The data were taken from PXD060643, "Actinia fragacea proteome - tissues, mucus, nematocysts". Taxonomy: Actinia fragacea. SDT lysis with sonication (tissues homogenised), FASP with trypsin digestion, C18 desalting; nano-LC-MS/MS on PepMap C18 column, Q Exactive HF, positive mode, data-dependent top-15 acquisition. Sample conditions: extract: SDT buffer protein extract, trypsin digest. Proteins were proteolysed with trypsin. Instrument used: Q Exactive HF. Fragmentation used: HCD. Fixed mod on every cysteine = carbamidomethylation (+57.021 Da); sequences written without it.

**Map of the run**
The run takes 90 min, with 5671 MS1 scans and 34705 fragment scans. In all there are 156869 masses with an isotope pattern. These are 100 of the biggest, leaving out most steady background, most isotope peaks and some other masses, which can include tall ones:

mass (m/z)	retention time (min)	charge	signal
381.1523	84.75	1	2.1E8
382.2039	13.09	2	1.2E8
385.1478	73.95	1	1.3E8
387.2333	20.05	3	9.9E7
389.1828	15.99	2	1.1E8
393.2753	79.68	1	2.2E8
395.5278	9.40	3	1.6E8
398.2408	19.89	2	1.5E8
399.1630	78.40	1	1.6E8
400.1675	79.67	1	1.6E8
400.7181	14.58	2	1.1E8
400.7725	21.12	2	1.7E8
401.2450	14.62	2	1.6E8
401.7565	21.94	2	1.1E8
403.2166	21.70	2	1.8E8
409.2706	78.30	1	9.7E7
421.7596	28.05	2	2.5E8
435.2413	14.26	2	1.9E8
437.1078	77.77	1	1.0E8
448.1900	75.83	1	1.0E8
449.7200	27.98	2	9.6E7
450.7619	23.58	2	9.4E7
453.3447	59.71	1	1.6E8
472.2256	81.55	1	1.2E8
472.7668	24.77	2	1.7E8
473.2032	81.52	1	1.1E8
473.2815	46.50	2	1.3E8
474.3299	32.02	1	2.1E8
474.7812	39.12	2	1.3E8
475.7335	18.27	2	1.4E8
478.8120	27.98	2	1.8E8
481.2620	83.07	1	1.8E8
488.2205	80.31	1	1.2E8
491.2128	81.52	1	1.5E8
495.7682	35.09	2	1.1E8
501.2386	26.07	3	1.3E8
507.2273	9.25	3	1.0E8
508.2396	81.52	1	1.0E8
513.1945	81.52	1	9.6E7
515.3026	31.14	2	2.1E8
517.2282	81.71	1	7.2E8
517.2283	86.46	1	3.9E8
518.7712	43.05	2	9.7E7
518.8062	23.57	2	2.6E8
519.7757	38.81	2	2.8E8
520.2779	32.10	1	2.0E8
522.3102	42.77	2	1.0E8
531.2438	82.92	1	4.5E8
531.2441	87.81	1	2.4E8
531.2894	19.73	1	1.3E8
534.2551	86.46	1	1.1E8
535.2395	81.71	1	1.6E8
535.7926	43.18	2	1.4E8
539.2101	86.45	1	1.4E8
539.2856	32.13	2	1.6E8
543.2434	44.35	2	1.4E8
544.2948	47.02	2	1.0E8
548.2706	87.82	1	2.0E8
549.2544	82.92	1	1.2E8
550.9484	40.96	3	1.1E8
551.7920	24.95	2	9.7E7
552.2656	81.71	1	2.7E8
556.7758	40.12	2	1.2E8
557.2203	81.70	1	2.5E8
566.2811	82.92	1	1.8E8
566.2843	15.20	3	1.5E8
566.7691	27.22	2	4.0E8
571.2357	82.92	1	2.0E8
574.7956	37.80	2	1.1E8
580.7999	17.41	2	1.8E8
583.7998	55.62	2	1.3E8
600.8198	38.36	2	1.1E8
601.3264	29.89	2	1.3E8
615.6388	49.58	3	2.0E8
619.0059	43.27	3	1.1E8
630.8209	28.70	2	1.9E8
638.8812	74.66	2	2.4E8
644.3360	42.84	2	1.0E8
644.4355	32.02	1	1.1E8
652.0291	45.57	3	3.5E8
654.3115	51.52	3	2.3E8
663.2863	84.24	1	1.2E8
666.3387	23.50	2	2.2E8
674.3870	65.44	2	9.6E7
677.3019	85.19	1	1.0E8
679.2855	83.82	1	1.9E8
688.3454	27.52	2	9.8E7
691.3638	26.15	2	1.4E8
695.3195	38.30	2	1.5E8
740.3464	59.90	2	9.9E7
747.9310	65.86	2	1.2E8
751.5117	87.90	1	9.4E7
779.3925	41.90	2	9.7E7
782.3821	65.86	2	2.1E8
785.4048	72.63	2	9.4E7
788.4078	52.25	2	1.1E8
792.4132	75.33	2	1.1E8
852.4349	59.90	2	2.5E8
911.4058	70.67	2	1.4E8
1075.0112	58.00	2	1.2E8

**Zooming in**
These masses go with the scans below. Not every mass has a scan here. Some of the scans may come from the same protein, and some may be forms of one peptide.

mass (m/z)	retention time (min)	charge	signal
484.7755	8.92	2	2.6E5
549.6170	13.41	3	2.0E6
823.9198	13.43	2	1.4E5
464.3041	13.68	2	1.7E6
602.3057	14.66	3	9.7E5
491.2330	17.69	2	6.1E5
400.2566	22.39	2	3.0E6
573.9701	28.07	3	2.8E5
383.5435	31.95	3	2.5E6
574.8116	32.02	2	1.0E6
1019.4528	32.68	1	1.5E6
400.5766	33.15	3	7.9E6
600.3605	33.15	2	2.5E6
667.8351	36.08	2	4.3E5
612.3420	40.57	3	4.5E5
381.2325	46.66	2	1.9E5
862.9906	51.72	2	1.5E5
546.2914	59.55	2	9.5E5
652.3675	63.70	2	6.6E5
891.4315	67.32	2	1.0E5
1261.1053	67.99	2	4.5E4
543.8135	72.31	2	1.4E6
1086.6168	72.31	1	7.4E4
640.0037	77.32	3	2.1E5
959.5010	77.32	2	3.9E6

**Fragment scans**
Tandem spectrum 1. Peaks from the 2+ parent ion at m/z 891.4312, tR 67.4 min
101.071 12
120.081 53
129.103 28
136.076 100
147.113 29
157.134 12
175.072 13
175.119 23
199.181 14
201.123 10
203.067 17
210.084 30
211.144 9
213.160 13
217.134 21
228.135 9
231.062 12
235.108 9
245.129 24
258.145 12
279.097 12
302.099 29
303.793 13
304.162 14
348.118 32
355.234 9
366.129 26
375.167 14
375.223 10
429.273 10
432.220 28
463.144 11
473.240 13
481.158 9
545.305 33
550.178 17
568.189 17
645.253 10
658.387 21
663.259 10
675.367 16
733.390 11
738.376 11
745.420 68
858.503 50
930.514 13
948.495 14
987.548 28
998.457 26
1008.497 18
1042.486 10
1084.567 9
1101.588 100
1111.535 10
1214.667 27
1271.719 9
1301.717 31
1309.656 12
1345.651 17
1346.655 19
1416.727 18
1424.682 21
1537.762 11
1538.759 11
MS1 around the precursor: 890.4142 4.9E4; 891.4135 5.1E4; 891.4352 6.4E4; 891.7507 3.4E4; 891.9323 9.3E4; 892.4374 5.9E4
Sequence: DSYDSINELSILQER (99%)
From: Trichohyalin-like (LOC116293435, A0A6P8HLV7, Actinia tenebrosa)
Matched peaks: 101.071 (Imm-Q) | 136.076 (Imm-Y) | 175.072 (a2) | 175.119 (y1) | 201.123 (SI internal) | 203.067 (b2) | 228.135 (IN internal) | 279.097 (YD internal) | 304.162 (y2) | 348.118 (b3-H2O) | 355.234 (ILQ internal) | 366.129 (b3) | 432.220 (y3) | 463.144 (b4-H2O) | 481.158 (b4) | 545.305 (y4) | 550.178 (b5-H2O) | 568.189 (b5) | 658.387 (y5) | 663.259 (b6-H2O) | 745.420 (y6) | 858.503 (y7) | 987.548 (y8) | 1084.567 (y9-NH3) | 1101.588 (y9) | 1214.667 (y10) | 1301.717 (y11) | 1416.727 (y12)

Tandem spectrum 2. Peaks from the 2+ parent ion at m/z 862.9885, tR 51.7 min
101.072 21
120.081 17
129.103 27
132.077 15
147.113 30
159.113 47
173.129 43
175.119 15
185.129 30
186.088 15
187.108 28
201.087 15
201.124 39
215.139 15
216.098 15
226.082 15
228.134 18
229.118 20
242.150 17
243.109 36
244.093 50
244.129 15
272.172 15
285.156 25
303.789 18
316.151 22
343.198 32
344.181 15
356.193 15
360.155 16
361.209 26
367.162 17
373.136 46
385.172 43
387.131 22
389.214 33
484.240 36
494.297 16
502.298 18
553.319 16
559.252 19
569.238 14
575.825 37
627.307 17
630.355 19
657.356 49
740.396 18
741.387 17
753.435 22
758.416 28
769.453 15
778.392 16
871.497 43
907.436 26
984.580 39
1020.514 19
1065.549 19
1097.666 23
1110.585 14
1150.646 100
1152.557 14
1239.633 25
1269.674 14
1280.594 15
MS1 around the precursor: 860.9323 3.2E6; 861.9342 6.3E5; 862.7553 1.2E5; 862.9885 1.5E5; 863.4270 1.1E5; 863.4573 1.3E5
Sequence: LAEGQQLLLQQINQK picked at isotope +1 (99%)
From: Trichohyalin-like (LOC116293435, A0A6P8HLV7, Actinia tenebrosa)
Matched peaks: 101.072 (Imm-Q) | 129.103 (y1-H2O) | 147.113 (y1) | 185.129 (b2) | 389.214 (y3) | 502.298 (y4) | 627.307 (b6) | 630.355 (y5) | 740.396 (b7) | 741.387 (y6-NH3) | 758.416 (y6) | 871.497 (y7) | 984.580 (y8) | 1097.666 (y9)

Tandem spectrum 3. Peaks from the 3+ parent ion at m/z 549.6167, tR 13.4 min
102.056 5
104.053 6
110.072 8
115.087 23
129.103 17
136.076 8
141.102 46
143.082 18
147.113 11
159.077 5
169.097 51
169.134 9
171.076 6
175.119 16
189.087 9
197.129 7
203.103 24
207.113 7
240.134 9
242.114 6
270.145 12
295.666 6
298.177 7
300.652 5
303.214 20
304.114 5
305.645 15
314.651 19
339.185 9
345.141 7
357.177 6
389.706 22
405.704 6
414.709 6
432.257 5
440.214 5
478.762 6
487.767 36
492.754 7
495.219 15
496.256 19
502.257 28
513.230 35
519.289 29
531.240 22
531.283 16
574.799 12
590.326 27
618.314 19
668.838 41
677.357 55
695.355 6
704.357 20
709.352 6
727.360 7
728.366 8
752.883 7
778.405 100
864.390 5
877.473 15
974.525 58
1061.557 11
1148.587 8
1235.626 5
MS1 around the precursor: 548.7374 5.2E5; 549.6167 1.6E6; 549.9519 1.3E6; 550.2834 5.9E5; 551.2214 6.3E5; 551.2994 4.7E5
Sequence: AAPATSSSPVTSASEKR (99%)
From: Elongation factor 1-delta-like isoform X1 (LOC116290423, A0A6P8HL25, Actinia tenebrosa)
Matched peaks: 102.056 (Imm-E) | 115.087 (a2) | 141.102 (AP-CO internal) | 143.082 (b2) | 159.077 (SA internal) | 169.097 (AP internal) | 169.134 (PV-CO internal) | 171.076 (TS-H2O internal) | 175.119 (y1) | 189.087 (TS internal) | 197.129 (PV internal) | 240.134 (b3) | 270.145 (PAT internal) | 295.666 (y5(2+)) | 298.177 (PVT internal) | 303.214 (y2) | 339.185 (y6(2+)) | 357.177 (PATS internal) | 389.706 (y7(2+)) | 432.257 (y3) | 478.762 (y9-H2O(2+)) | 487.767 (y9(2+)) | 502.257 (y4-NH3) | 519.289 (y4) | 531.240 (PATSSS internal) | 531.283 (y10(2+)) | 574.799 (y11(2+)) | 590.326 (y5) | 618.314 (y12(2+)) | 668.838 (y13(2+)) | 677.357 (y6) | 695.355 (y14-H2O(2+)) | 704.357 (y14(2+)) | 752.883 (y15(2+)) | 778.405 (y7) | 877.473 (y8) | 974.525 (y9) | 1061.557 (y10) | 1148.587 (y11) | 1235.626 (y12)

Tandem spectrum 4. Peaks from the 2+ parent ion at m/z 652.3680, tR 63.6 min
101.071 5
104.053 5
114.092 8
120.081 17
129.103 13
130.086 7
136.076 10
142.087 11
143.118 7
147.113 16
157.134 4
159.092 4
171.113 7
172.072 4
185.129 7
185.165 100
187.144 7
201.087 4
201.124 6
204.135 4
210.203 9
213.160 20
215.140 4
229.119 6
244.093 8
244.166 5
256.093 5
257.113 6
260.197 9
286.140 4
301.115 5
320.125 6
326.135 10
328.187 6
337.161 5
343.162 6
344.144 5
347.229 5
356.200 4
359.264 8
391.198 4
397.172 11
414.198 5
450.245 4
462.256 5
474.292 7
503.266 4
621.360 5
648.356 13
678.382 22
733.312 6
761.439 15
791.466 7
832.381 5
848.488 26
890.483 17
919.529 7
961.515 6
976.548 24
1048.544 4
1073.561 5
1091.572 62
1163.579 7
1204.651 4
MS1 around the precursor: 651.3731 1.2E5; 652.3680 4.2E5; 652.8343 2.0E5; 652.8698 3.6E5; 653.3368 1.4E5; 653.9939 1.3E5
Sequence: VIDGAGLGFDVLK (99%)
From: DELTA-actitoxin-Afr1a (B9W5G6, Actinia fragacea)
Matched peaks: 120.081 (Imm-F) | 129.103 (y1-H2O) | 130.086 (y1-NH3) | 143.118 (GL-CO internal) | 147.113 (y1) | 171.113 (GL internal) | 185.165 (a2) | 201.124 (ID-CO internal) | 213.160 (b2) | 229.119 (ID internal) | 244.093 (DGA internal) | 260.197 (y2) | 286.140 (IDG internal) | 301.115 (DGAG internal) | 320.125 (GFD internal) | 328.187 (b3) | 359.264 (y3) | 474.292 (y4) | 621.360 (y5) | 678.382 (y6) | 791.466 (y7) | 848.488 (y8) | 919.529 (y9) | 976.548 (y10) | 1073.561 (y11-H2O) | 1091.572 (y11) | 1204.651 (y12)

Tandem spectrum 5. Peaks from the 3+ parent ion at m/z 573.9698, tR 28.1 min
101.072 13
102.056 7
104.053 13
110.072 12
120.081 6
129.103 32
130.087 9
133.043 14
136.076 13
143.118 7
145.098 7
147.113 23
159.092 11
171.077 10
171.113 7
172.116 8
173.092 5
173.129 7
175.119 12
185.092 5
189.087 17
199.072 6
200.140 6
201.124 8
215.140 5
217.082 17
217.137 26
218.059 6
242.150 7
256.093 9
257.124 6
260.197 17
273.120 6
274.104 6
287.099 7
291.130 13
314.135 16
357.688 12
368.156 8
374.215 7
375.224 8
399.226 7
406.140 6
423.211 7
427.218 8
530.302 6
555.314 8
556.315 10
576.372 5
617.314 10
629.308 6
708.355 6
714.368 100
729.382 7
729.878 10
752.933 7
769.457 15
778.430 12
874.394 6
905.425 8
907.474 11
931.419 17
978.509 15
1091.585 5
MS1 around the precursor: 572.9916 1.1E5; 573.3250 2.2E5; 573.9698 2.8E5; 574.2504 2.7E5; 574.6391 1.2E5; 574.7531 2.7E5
Sequence: MLQQQLAESDSTLKK (90%)
From: Trichohyalin-like (LOC116293435, A0A6P8HLV7, Actinia tenebrosa)
Matched peaks: 101.072 (Imm-Q) | 102.056 (Imm-E) | 104.053 (Imm-M) | 129.103 (y1-H2O) | 130.087 (y1-NH3) | 147.113 (y1) | 217.137 (a2) | 576.372 (y5) | 629.308 (b5) | 729.382 (y13-H2O(2+)) | 729.878 (y13-NH3(2+)) | 778.430 (y7) | 907.474 (y8) | 978.509 (y9) | 1091.585 (y10)

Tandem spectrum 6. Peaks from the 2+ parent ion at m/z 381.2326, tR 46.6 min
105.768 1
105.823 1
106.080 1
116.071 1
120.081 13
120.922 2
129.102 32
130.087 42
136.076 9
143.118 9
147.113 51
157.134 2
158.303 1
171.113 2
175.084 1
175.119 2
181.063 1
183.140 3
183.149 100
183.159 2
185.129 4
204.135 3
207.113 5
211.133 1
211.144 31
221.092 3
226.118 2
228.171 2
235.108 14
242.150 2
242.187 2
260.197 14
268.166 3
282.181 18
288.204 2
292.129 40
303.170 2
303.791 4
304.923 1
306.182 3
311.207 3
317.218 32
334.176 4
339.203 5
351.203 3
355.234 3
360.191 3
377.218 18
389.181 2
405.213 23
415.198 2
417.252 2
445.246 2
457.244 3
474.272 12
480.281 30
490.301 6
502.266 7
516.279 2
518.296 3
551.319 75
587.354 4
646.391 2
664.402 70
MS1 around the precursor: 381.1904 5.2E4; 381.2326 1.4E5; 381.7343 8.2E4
Sequence: PIAYGIK (70%); else PLAYGIK (25%)
Leucine and isoleucine cannot be told apart here.
From: Elongation factor 1-delta-like isoform X1 (LOC116290423, A0A6P8HL25, Actinia tenebrosa)
Matched peaks (top candidate): 129.102 (y1-H2O) | 130.087 (y1-NH3) | 136.076 (Imm-Y) | 143.118 (GI-CO internal) | 147.113 (y1) | 157.134 (IA-CO internal) | 171.113 (GI internal) | 183.149 (a2) | 185.129 (IA internal) | 207.113 (AY-CO internal) | 211.144 (b2) | 221.092 (YG internal) | 235.108 (AY internal) | 242.187 (y2-H2O) | 260.197 (y2) | 282.181 (b3) | 292.129 (AYG internal) | 317.218 (y3) | 334.176 (YGI internal) | 405.213 (IAYG internal) | 417.252 (a4) | 445.246 (b4) | 474.272 (a5) | 480.281 (y4) | 502.266 (b5) | 551.319 (y5) | 664.402 (y6)

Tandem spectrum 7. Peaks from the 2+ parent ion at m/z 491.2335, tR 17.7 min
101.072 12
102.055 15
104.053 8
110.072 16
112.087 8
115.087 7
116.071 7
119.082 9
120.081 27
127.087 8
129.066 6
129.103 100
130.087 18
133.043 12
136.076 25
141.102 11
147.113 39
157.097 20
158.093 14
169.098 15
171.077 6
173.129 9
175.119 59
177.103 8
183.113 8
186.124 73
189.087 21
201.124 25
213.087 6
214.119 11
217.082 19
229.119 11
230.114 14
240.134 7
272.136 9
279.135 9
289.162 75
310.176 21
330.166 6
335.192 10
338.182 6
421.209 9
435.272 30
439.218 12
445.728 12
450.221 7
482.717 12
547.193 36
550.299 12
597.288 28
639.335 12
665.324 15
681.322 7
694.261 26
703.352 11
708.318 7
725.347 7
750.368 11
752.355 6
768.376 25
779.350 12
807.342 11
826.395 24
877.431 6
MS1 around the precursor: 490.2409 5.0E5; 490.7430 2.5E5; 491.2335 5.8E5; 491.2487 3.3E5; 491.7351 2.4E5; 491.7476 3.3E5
Sequence: CRDDFLR (98%)
From: Large ribosomal subunit protein eL21 (LOC116291519, A0A6P8HPG1, Actinia tenebrosa)
Matched peaks: 112.087 (Imm-R-NH3) | 120.081 (Imm-F) | 133.043 (a1) | 158.093 (y1-NH3) | 175.119 (y1) | 435.272 (y3) | 482.717 (prec-NH3(2+)) | 547.193 (b4) | 550.299 (y4) | 665.324 (y5) | 694.261 (b5) | 779.350 (a6) | 807.342 (b6)

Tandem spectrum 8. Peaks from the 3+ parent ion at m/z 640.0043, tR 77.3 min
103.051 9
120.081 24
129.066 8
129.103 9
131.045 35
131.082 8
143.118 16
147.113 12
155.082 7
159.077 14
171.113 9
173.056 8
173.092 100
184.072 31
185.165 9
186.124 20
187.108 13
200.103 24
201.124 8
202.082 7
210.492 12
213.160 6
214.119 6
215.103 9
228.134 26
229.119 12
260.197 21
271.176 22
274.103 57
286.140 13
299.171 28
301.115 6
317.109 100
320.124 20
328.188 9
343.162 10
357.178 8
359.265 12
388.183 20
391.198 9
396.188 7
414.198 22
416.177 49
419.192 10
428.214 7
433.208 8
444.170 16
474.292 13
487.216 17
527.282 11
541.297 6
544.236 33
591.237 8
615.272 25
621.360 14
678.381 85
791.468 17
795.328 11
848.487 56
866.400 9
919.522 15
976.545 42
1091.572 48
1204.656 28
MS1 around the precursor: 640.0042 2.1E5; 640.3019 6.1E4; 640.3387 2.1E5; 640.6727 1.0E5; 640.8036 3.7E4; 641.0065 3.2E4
Compared with scan 4, the neutral mass is about 614.27 Da heavier. The peaks in common include scan 4's y5, y6, y7, y8, y9, y10, y11 and y12.
Sequence: [Carbamyl]-SADVAGAVIDGAGLGFDVLK (90%)
From: DELTA-actitoxin-Afr1a (B9W5G6, Actinia fragacea)
Matched peaks: 103.051 (a1) | 120.081 (Imm-F) | 129.066 (AG internal) | 129.103 (y1-H2O) | 131.045 (b1) | 143.118 (VA-CO internal) | 147.113 (y1) | 171.113 (VA internal) | 173.056 (DG internal) | 184.072 (b2-H2O) | 185.165 (VI-CO internal) | 187.108 (DV-CO internal) | 200.103 (AGA internal) | 201.124 (ID-CO internal) | 202.082 (b2) | 213.160 (VI internal) | 215.103 (DV internal) | 228.134 (VAG internal) | 229.119 (ID internal) | 260.197 (y2) | 286.140 (ADV internal) | 299.171 (VAGA internal) | 301.115 (DGAG internal) | 317.109 (b3) | 320.124 (GFD internal) | 328.188 (VID internal) | 343.162 (DVAG internal) | 357.178 (ADVA internal) | 359.265 (y3) | 388.183 (a4) | 416.177 (b4) | 419.192 (GFDV internal) | 433.208 (LGFD internal) | 474.292 (y4) | 487.216 (b5) | 544.236 (b6) | 615.272 (b7) | 621.360 (y5) | 678.381 (y6) | 791.468 (y7) | 848.487 (y8) | 919.522 (y9) | 976.545 (y10) | 1091.572 (y11) | 1204.656 (y12)

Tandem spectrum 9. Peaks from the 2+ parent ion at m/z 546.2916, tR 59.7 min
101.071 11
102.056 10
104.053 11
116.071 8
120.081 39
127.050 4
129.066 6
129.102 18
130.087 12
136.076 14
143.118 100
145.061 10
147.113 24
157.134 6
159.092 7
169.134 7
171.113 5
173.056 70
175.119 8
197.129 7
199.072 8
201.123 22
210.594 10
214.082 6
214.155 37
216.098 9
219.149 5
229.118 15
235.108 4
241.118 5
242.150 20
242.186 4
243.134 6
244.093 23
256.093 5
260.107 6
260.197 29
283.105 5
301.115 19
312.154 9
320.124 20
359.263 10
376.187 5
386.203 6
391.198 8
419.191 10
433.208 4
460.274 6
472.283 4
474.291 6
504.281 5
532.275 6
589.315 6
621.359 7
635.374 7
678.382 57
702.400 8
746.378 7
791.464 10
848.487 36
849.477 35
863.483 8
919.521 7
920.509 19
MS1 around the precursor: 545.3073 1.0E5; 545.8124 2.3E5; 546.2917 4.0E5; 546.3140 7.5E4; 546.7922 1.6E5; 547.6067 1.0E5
Against scan 4, this peptide measures about 212.15 Da lighter. Shared peaks include scan 4's y2, y3, y4, y5, y6, y7, y8 and y9.
Sequence: DGAGLGFDVLK (99%)
From: DELTA-actitoxin-Afr1a (B9W5G6, Actinia fragacea)
Matched peaks: 101.071 (GA-CO internal) | 120.081 (Imm-F) | 129.066 (GA internal) | 129.102 (y1-H2O) | 130.087 (y1-NH3) | 143.118 (GL-CO internal) | 145.061 (a2) | 147.113 (y1) | 171.113 (GL internal) | 173.056 (b2) | 216.098 (a3) | 242.150 (AGL internal) | 242.186 (y2-H2O) | 244.093 (b3) | 260.197 (y2) | 283.105 (b4-H2O) | 301.115 (b4) | 320.124 (GFD internal) | 359.263 (y3) | 419.191 (GFDV internal) | 433.208 (LGFD internal) | 474.291 (y4) | 621.359 (y5) | 678.382 (y6) | 791.464 (y7) | 848.487 (y8) | 919.521 (y9)

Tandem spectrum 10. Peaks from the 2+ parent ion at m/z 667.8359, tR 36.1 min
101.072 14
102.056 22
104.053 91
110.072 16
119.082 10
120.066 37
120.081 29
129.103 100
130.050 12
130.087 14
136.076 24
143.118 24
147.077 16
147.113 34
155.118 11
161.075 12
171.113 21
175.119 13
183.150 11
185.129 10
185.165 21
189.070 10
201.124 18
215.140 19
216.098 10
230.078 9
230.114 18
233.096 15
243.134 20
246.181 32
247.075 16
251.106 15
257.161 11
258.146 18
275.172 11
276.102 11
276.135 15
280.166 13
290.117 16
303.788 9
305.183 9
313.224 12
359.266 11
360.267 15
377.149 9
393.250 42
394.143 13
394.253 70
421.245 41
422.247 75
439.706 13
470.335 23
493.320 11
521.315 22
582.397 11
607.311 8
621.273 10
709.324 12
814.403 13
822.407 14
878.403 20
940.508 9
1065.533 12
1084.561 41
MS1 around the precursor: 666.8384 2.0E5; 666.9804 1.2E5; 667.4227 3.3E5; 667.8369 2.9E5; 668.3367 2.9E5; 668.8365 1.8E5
Sequence: KIAVGIDNESGMT (85%)
From: a variant or close relative of DELTA-actitoxin-Afr1a (B9W5G6, Actinia fragacea)
Matched peaks: 102.056 (y1-H2O) | 104.053 (Imm-M) | 120.066 (y1) | 233.096 (y2-H2O) | 251.106 (y2) | 276.102 (SGM internal) | 290.117 (y3-H2O) | 313.224 (b3) | 377.149 (y4-H2O) | 582.397 (b6) | 940.508 (b9) | 1084.561 (b11)

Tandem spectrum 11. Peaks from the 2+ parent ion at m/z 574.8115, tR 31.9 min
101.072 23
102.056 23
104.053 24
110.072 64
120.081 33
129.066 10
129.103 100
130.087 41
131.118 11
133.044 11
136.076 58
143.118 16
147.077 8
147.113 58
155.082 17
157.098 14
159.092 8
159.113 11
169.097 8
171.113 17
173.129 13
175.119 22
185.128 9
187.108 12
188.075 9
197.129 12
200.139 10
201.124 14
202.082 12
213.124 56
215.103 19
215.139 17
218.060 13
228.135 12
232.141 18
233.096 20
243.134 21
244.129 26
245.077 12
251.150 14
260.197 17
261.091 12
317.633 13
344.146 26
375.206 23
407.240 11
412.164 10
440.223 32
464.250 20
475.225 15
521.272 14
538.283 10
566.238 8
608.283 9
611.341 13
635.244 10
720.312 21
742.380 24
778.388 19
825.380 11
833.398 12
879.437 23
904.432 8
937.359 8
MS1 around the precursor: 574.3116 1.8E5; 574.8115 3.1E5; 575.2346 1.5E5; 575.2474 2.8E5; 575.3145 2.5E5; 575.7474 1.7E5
Sequence: GVIHMSTYLK (99%)
From: Large ribosomal subunit protein eL21 (LOC116291519, A0A6P8HPG1, Actinia tenebrosa)
Matched peaks: 104.053 (Imm-M) | 110.072 (Imm-H) | 129.103 (a2) | 130.087 (y1-NH3) | 136.076 (Imm-Y) | 147.113 (y1) | 157.098 (b2) | 260.197 (y2) | 407.240 (b4) | 440.223 (y7(2+)) | 538.283 (b5) | 611.341 (y5) | 742.380 (y6) | 879.437 (y7)

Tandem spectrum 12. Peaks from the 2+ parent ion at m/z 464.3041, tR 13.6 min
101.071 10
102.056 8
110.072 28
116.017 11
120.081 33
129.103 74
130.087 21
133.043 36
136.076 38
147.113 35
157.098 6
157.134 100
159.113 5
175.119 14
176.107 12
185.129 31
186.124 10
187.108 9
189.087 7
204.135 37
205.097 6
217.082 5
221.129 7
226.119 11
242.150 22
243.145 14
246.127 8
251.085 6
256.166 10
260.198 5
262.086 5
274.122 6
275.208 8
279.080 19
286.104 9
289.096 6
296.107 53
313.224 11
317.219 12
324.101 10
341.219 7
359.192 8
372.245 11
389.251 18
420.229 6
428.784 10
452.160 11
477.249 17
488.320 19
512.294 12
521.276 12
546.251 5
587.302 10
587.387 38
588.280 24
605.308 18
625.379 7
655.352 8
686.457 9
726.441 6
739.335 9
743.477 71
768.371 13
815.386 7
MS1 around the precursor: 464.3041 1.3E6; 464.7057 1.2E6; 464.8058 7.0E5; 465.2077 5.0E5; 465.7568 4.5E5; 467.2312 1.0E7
Sequence: ALGVVVNKK (99%)
From: Large ribosomal subunit protein eL21 (LOC116291519, A0A6P8HPG1, Actinia tenebrosa)
Matched peaks: 129.103 (y1-H2O) | 130.087 (y1-NH3) | 147.113 (y1) | 157.134 (a2) | 185.129 (b2) | 242.150 (b3) | 256.166 (GVV internal) | 275.208 (y2) | 313.224 (a4) | 341.219 (b4) | 372.245 (y7(2+)) | 389.251 (y3) | 428.784 (y8(2+)) | 488.320 (y4) | 587.387 (y5) | 686.457 (y6) | 743.477 (y7)

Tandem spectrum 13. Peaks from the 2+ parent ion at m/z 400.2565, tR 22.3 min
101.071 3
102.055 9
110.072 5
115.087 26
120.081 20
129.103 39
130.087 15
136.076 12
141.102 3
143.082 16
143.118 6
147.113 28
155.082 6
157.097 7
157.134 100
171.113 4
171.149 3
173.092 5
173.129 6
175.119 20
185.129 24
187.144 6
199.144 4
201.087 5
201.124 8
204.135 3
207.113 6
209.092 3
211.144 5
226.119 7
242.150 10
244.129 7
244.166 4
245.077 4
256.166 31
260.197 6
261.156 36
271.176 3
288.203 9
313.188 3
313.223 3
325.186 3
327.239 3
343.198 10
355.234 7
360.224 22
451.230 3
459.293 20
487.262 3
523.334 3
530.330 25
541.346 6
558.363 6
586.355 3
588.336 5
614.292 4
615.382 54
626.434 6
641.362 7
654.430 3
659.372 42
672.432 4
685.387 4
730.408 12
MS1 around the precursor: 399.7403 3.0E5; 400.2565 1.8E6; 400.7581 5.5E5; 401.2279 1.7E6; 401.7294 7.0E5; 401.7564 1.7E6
Compared with scan 12, the neutral mass is about 128.10 Da lighter. Recurring here: scan 12's b2, b3 and y1. Shifted by that mass: that scan's y3 to 261.156 (y2 here), y4 to 360.224 (y3 here), y5 to 459.293 (y4 here), y6 to 558.363 (y5 here), y7 to 615.382 (y6 here).
Sequence: ALGVVVNK (99%)
From: Large ribosomal subunit protein eL21 (LOC116291519, A0A6P8HPG1, Actinia tenebrosa)
Matched peaks: 129.103 (y1-H2O) | 130.087 (y1-NH3) | 143.118 (LG-CO internal) | 147.113 (y1) | 157.097 (GV internal) | 157.134 (a2) | 171.113 (LG internal) | 171.149 (VV-CO internal) | 185.129 (b2) | 199.144 (VV internal) | 242.150 (b3) | 244.129 (y2-NH3) | 256.166 (GVV internal) | 261.156 (y2) | 313.188 (VVN internal) | 343.198 (y3-NH3) | 355.234 (GVVV internal) | 360.224 (y3) | 459.293 (y4) | 558.363 (y5) | 615.382 (y6)

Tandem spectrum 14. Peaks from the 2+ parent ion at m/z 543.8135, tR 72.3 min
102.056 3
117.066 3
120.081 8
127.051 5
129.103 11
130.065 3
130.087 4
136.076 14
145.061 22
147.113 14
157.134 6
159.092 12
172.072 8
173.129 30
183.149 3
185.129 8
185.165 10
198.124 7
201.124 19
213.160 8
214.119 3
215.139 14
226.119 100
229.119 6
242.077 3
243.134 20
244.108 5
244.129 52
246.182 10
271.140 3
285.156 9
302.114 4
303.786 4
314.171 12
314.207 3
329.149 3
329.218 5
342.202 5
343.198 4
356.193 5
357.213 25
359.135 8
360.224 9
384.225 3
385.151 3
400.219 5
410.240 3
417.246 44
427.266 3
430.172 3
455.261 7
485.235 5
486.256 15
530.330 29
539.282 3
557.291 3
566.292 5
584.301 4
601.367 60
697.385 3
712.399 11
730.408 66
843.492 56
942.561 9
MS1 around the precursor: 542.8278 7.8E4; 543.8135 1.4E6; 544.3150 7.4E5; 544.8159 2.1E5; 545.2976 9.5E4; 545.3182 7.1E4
Sequence: [Carbamyl]-TVLEALGNVK (90%)
From: DELTA-actitoxin-Afr1a (B9W5G6, Actinia fragacea)
Matched peaks: 102.056 (Imm-E) | 117.066 (a1) | 129.103 (y1-H2O) | 130.087 (y1-NH3) | 145.061 (b1) | 147.113 (y1) | 157.134 (AL-CO internal) | 172.072 (GN internal) | 185.129 (AL internal) | 185.165 (VL-CO internal) | 213.160 (VL internal) | 214.119 (NV internal) | 215.139 (LE-CO internal) | 226.119 (b2-H2O) | 243.134 (LE internal) | 244.129 (b2) | 246.182 (y2) | 271.140 (GNV internal) | 285.156 (LGN internal) | 314.171 (LEA internal) | 329.218 (a3) | 342.202 (VLE internal) | 343.198 (y3-NH3) | 356.193 (ALGN internal) | 357.213 (b3) | 360.224 (y3) | 384.225 (LGNV internal) | 400.219 (y4-NH3) | 417.246 (y4) | 486.256 (b4) | 530.330 (y5) | 539.282 (b5-H2O) | 557.291 (b5) | 601.367 (y6) | 712.399 (y7-H2O) | 730.408 (y7) | 843.492 (y8) | 942.561 (y9)

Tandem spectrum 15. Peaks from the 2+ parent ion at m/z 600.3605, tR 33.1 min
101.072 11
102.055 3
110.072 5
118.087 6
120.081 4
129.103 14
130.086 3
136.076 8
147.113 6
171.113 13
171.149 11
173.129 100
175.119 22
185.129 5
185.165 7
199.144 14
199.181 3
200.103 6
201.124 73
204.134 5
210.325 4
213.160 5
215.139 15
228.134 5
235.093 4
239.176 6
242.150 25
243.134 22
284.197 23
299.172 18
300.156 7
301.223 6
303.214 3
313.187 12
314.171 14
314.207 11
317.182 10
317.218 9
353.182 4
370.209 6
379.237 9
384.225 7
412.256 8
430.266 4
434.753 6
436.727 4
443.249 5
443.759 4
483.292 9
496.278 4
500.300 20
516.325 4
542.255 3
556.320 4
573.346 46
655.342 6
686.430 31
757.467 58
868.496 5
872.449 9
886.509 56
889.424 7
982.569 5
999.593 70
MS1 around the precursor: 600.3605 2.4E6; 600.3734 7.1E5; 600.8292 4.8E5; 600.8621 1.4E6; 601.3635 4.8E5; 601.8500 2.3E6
Sequence: TVLEALGNVKR (99%)
From: DELTA-actitoxin-Afr1a (B9W5G6, Actinia fragacea)
Matched peaks: 102.055 (Imm-E) | 171.113 (LG internal) | 173.129 (a2) | 175.119 (y1) | 185.129 (AL internal) | 185.165 (VL-CO internal) | 201.124 (b2) | 213.160 (VL internal) | 215.139 (LE-CO internal) | 242.150 (ALG internal) | 243.134 (LE internal) | 303.214 (y2) | 314.171 (LEA internal) | 314.207 (b3) | 379.237 (y7(2+)) | 384.225 (LGNV internal) | 434.753 (y8-H2O(2+)) | 443.249 (b4) | 443.759 (y8(2+)) | 496.278 (b5-H2O) | 500.300 (y9(2+)) | 516.325 (y4) | 556.320 (y5-NH3) | 573.346 (y5) | 686.430 (y6) | 757.467 (y7) | 868.496 (y8-H2O) | 886.509 (y8) | 982.569 (y9-NH3) | 999.593 (y9)

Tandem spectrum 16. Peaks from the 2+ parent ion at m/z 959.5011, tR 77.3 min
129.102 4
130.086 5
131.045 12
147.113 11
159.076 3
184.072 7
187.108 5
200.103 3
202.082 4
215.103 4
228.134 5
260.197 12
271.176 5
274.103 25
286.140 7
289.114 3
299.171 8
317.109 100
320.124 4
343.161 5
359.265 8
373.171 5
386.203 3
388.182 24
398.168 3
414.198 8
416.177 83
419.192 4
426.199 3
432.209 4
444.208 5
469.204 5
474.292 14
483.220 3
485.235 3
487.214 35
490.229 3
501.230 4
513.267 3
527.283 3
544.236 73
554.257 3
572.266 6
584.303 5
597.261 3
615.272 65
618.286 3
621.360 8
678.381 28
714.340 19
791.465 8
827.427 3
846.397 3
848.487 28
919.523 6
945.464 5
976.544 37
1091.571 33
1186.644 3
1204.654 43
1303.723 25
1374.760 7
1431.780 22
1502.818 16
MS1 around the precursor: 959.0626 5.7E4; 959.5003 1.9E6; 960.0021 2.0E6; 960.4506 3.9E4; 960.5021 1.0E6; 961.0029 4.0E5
The same neutral mass as scan 8, at another charge and at about the same time. Recurring here: scan 8's y5, y6, y7, y8, y9, y10, y11 and y12.
Sequence: [Carbamyl]-SADVAGAVIDGAGLGFDVLK (90%)
From: DELTA-actitoxin-Afr1a (B9W5G6, Actinia fragacea)
Matched peaks: 129.102 (y1-H2O) | 130.086 (y1-NH3) | 131.045 (b1) | 147.113 (y1) | 184.072 (b2-H2O) | 187.108 (DV-CO internal) | 200.103 (AGA internal) | 202.082 (b2) | 215.103 (DV internal) | 228.134 (VAG internal) | 260.197 (y2) | 286.140 (ADV internal) | 289.114 (a3) | 299.171 (VAGA internal) | 317.109 (b3) | 320.124 (GFD internal) | 343.161 (DVAG internal) | 359.265 (y3) | 388.182 (a4) | 398.168 (b4-H2O) | 416.177 (b4) | 419.192 (GFDV internal) | 469.204 (b5-H2O) | 474.292 (y4) | 487.214 (b5) | 544.236 (b6) | 597.261 (b7-H2O) | 615.272 (b7) | 621.360 (y5) | 678.381 (y6) | 714.340 (b8) | 791.465 (y7) | 827.427 (b9) | 848.487 (y8) | 919.523 (y9) | 976.544 (y10) | 1091.571 (y11) | 1186.644 (y12-H2O) | 1204.654 (y12) | 1303.723 (y13) | 1374.760 (y14) | 1431.780 (y15) | 1502.818 (y16)

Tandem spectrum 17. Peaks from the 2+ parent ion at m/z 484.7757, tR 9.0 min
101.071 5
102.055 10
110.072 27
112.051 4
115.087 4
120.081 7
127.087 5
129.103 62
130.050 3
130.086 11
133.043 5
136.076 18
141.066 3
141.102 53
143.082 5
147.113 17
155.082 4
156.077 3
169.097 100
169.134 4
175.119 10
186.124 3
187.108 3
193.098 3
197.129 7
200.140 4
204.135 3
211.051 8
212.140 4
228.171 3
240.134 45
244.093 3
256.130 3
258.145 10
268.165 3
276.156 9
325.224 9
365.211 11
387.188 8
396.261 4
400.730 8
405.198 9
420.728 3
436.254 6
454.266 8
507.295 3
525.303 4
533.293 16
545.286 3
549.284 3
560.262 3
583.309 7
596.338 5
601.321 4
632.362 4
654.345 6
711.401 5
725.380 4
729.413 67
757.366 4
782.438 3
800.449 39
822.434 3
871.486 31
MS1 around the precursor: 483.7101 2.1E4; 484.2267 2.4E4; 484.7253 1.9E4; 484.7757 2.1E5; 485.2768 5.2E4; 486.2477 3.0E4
Sequence: PAAPVKEEK (99%)
From: Elongation factor 1-delta-like isoform X1 (LOC116290423, A0A6P8HL25, Actinia tenebrosa)
Matched peaks: 102.055 (Imm-E) | 115.087 (AA-CO internal) | 129.103 (y1-H2O) | 130.086 (y1-NH3) | 141.102 (a2) | 143.082 (AA internal) | 147.113 (y1) | 169.097 (b2) | 169.134 (PV-CO internal) | 197.129 (PV internal) | 212.140 (a3) | 228.171 (VK internal) | 240.134 (b3) | 258.145 (y2-H2O) | 268.165 (APV internal) | 276.156 (y2) | 325.224 (PVK internal) | 365.211 (y6(2+)) | 387.188 (y3-H2O) | 396.261 (APVK internal) | 400.730 (y7(2+)) | 405.198 (y3) | 436.254 (b5) | 454.266 (PVKE internal) | 533.293 (y4) | 583.309 (PVKEE internal) | 632.362 (y5) | 711.401 (y6-H2O) | 729.413 (y6) | 782.438 (y7-H2O) | 800.449 (y7) | 822.434 (b8) | 871.486 (y8)

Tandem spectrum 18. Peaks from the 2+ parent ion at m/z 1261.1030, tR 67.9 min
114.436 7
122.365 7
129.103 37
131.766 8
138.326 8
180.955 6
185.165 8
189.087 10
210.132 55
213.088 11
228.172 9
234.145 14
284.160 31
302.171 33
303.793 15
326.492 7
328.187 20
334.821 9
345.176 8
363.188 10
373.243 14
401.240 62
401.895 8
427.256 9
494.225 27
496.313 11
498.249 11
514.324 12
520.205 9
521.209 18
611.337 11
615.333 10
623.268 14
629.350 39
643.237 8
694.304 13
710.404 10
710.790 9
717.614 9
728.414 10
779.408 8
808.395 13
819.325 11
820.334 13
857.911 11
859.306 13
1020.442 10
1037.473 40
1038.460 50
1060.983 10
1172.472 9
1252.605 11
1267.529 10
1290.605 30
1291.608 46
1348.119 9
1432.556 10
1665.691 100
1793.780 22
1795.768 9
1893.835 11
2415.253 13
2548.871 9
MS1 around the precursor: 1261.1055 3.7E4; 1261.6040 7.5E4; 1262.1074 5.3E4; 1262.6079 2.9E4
Sequence: STIVLDVKPWDDETDLAEMESK (99%)
From: Elongation factor 1-delta-like isoform X1 (LOC116290423, A0A6P8HL25, Actinia tenebrosa)
Matched peaks: 129.103 (y1-H2O) | 189.087 (b2) | 228.172 (VK internal) | 234.145 (y2) | 284.160 (b3-H2O) | 302.171 (b3) | 328.187 (VLD internal) | 345.176 (y3-H2O) | 363.188 (y3) | 373.243 (a4) | 401.240 (b4) | 427.256 (VLDV internal) | 494.225 (y4) | 496.313 (b5-H2O) | 514.324 (b5) | 611.337 (b6-H2O) | 623.268 (y5) | 629.350 (b6) | 643.237 (PWDDE internal) | 694.304 (y6) | 710.404 (b7-H2O) | 728.414 (b7) | 857.911 (b15(2+)) | 1060.983 (y18(2+)) | 1252.605 (prec-NH3(2+)) | 1267.529 (y11) | 1665.691 (y14) | 1793.780 (y15)

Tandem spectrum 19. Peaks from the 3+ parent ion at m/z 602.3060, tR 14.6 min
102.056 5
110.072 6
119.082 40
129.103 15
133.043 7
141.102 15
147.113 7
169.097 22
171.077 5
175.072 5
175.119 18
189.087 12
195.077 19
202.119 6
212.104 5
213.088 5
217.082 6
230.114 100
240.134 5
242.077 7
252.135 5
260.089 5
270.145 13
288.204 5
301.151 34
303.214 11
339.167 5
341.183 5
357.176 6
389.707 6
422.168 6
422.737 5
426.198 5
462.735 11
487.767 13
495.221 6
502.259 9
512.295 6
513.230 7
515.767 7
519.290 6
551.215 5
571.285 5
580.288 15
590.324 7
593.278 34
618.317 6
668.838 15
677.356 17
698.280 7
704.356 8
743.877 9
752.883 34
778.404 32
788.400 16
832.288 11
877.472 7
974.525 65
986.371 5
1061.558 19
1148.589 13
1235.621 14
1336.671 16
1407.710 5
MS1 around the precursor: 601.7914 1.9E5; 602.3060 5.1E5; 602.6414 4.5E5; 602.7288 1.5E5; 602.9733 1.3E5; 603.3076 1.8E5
Sequence: TQAPATSSSPVTSASEKR (99%)
From: a variant or close relative of Elongation factor 1-delta-like isoform X1 (LOC116290423, A0A6P8HL25, Actinia tenebrosa)
Matched peaks: 102.056 (Imm-E) | 141.102 (AP-CO internal) | 169.097 (AP internal) | 171.077 (TS-H2O internal) | 175.072 (SS internal) | 175.119 (y1) | 189.087 (TS internal) | 202.119 (a2) | 212.104 (b2-H2O) | 213.088 (b2-NH3) | 217.082 (SE internal) | 230.114 (b2) | 240.134 (APA internal) | 252.135 (PAT-H2O internal) | 270.145 (PAT internal) | 301.151 (b3) | 303.214 (y2) | 341.183 (APAT internal) | 357.176 (PATS internal) | 389.707 (y7(2+)) | 487.767 (y9(2+)) | 502.259 (y4-NH3) | 519.290 (y4) | 590.324 (y5) | 618.317 (y12(2+)) | 668.838 (y13(2+)) | 677.356 (y6) | 704.356 (y14(2+)) | 743.877 (y15-H2O(2+)) | 752.883 (y15(2+)) | 778.404 (y7) | 788.400 (y16(2+)) | 877.472 (y8) | 974.525 (y9) | 1061.558 (y10) | 1148.589 (y11) | 1235.621 (y12) | 1336.671 (y13) | 1407.710 (y14)

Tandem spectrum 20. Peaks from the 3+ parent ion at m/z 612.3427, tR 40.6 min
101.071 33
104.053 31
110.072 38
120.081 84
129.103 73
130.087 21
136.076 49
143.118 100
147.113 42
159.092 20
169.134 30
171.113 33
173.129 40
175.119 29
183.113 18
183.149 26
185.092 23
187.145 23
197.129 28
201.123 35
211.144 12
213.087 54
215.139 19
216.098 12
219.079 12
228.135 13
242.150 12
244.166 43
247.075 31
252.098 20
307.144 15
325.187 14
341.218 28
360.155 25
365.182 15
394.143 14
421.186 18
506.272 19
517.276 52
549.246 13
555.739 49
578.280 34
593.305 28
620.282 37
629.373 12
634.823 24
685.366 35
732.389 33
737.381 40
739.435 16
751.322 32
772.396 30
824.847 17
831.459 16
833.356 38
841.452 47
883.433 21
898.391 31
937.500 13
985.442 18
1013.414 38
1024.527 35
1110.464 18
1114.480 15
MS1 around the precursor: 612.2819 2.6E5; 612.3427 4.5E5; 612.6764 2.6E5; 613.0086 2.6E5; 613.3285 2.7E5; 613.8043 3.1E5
Sequence: VDKPVVTPVQSPAPWSK (90%)
From: La-related protein 4B-like isoform X1 (LOC116303462, A0A6P8IPR5, Actinia tenebrosa)
Matched peaks: 101.071 (Imm-Q) | 129.103 (y1-H2O) | 130.087 (y1-NH3) | 147.113 (y1) | 159.092 (Imm-W) | 325.187 (b3-H2O) | 517.276 (y4) | 685.366 (y6) | 739.435 (b7) | 772.396 (y7) | 883.433 (y8-NH3)

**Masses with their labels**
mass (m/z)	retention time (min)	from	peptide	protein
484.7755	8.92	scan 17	PAAPVKEEK	Elongation factor 1-delta-like isoform X1 (A0A6P8HL25)
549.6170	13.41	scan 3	AAPATSSSPVTSASEKR	Elongation factor 1-delta-like isoform X1 (A0A6P8HL25)
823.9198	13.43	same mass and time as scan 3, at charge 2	AAPATSSSPVTSASEKR	Elongation factor 1-delta-like isoform X1 (A0A6P8HL25)
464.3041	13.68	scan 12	ALGVVVNKK	Large ribosomal subunit protein eL21 (A0A6P8HPG1)
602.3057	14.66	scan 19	TQAPATSSSPVTSASEKR	a variant or close relative of Elongation factor 1-delta-like isoform X1 (A0A6P8HL25)
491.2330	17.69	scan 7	CRDDFLR	Large ribosomal subunit protein eL21 (A0A6P8HPG1)
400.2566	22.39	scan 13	ALGVVVNK	Large ribosomal subunit protein eL21 (A0A6P8HPG1)
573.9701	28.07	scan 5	MLQQQLAESDSTLKK	Trichohyalin-like (A0A6P8HLV7)
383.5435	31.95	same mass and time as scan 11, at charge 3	GVIHMSTYLK	Large ribosomal subunit protein eL21 (A0A6P8HPG1)
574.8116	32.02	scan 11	GVIHMSTYLK	Large ribosomal subunit protein eL21 (A0A6P8HPG1)
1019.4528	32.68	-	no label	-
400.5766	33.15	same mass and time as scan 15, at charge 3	TVLEALGNVKR	DELTA-actitoxin-Afr1a (B9W5G6)
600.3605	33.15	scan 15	TVLEALGNVKR	DELTA-actitoxin-Afr1a (B9W5G6)
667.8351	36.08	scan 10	KIAVGIDNESGMT	a variant or close relative of DELTA-actitoxin-Afr1a (B9W5G6)
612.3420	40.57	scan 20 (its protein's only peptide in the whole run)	VDKPVVTPVQSPAPWSK	La-related protein 4B-like isoform X1 (A0A6P8IPR5) (rests on one peptide)
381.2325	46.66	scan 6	PIAYGIK (I or L uncertain)	Elongation factor 1-delta-like isoform X1 (A0A6P8HL25)
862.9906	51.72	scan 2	LAEGQQLLLQQINQK picked at isotope +1	Trichohyalin-like (A0A6P8HLV7)
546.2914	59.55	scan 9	DGAGLGFDVLK	DELTA-actitoxin-Afr1a (B9W5G6)
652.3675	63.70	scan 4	VIDGAGLGFDVLK	DELTA-actitoxin-Afr1a (B9W5G6)
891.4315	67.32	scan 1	DSYDSINELSILQER	Trichohyalin-like (A0A6P8HLV7)
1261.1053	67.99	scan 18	STIVLDVKPWDDETDLAEMESK	Elongation factor 1-delta-like isoform X1 (A0A6P8HL25)
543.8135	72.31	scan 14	[Carbamyl]-TVLEALGNVK	DELTA-actitoxin-Afr1a (B9W5G6)
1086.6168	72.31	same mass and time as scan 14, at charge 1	[Carbamyl]-TVLEALGNVK	DELTA-actitoxin-Afr1a (B9W5G6)
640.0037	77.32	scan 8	[Carbamyl]-SADVAGAVIDGAGLGFDVLK	DELTA-actitoxin-Afr1a (B9W5G6)
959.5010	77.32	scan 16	[Carbamyl]-SADVAGAVIDGAGLGFDVLK	DELTA-actitoxin-Afr1a (B9W5G6)

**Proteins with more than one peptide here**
- Scans 1, 2 and 5: 3 peptides of Trichohyalin-like (LOC116293435, A0A6P8HLV7, Actinia tenebrosa). These scans cover residues 833-847, 1479-1493 and 1660-1674 of its 3318 residues.
- Scans 3, 6, 17, 18 and 19: 5 peptides of Elongation factor 1-delta-like isoform X1 (LOC116290423, A0A6P8HL25, Actinia tenebrosa) or of its close relatives.
- Scans 4, 8, 9, 10, 14, 15 and 16: 6 peptides of DELTA-actitoxin-Afr1a (B9W5G6, Actinia fragacea) or of its close relatives.
- Scans 7, 11, 12 and 13: 4 peptides of Large ribosomal subunit protein eL21 (LOC116291519, A0A6P8HPG1, Actinia tenebrosa). These scans cover residues 23-32, 71-79 and 101-107 of its 160 residues.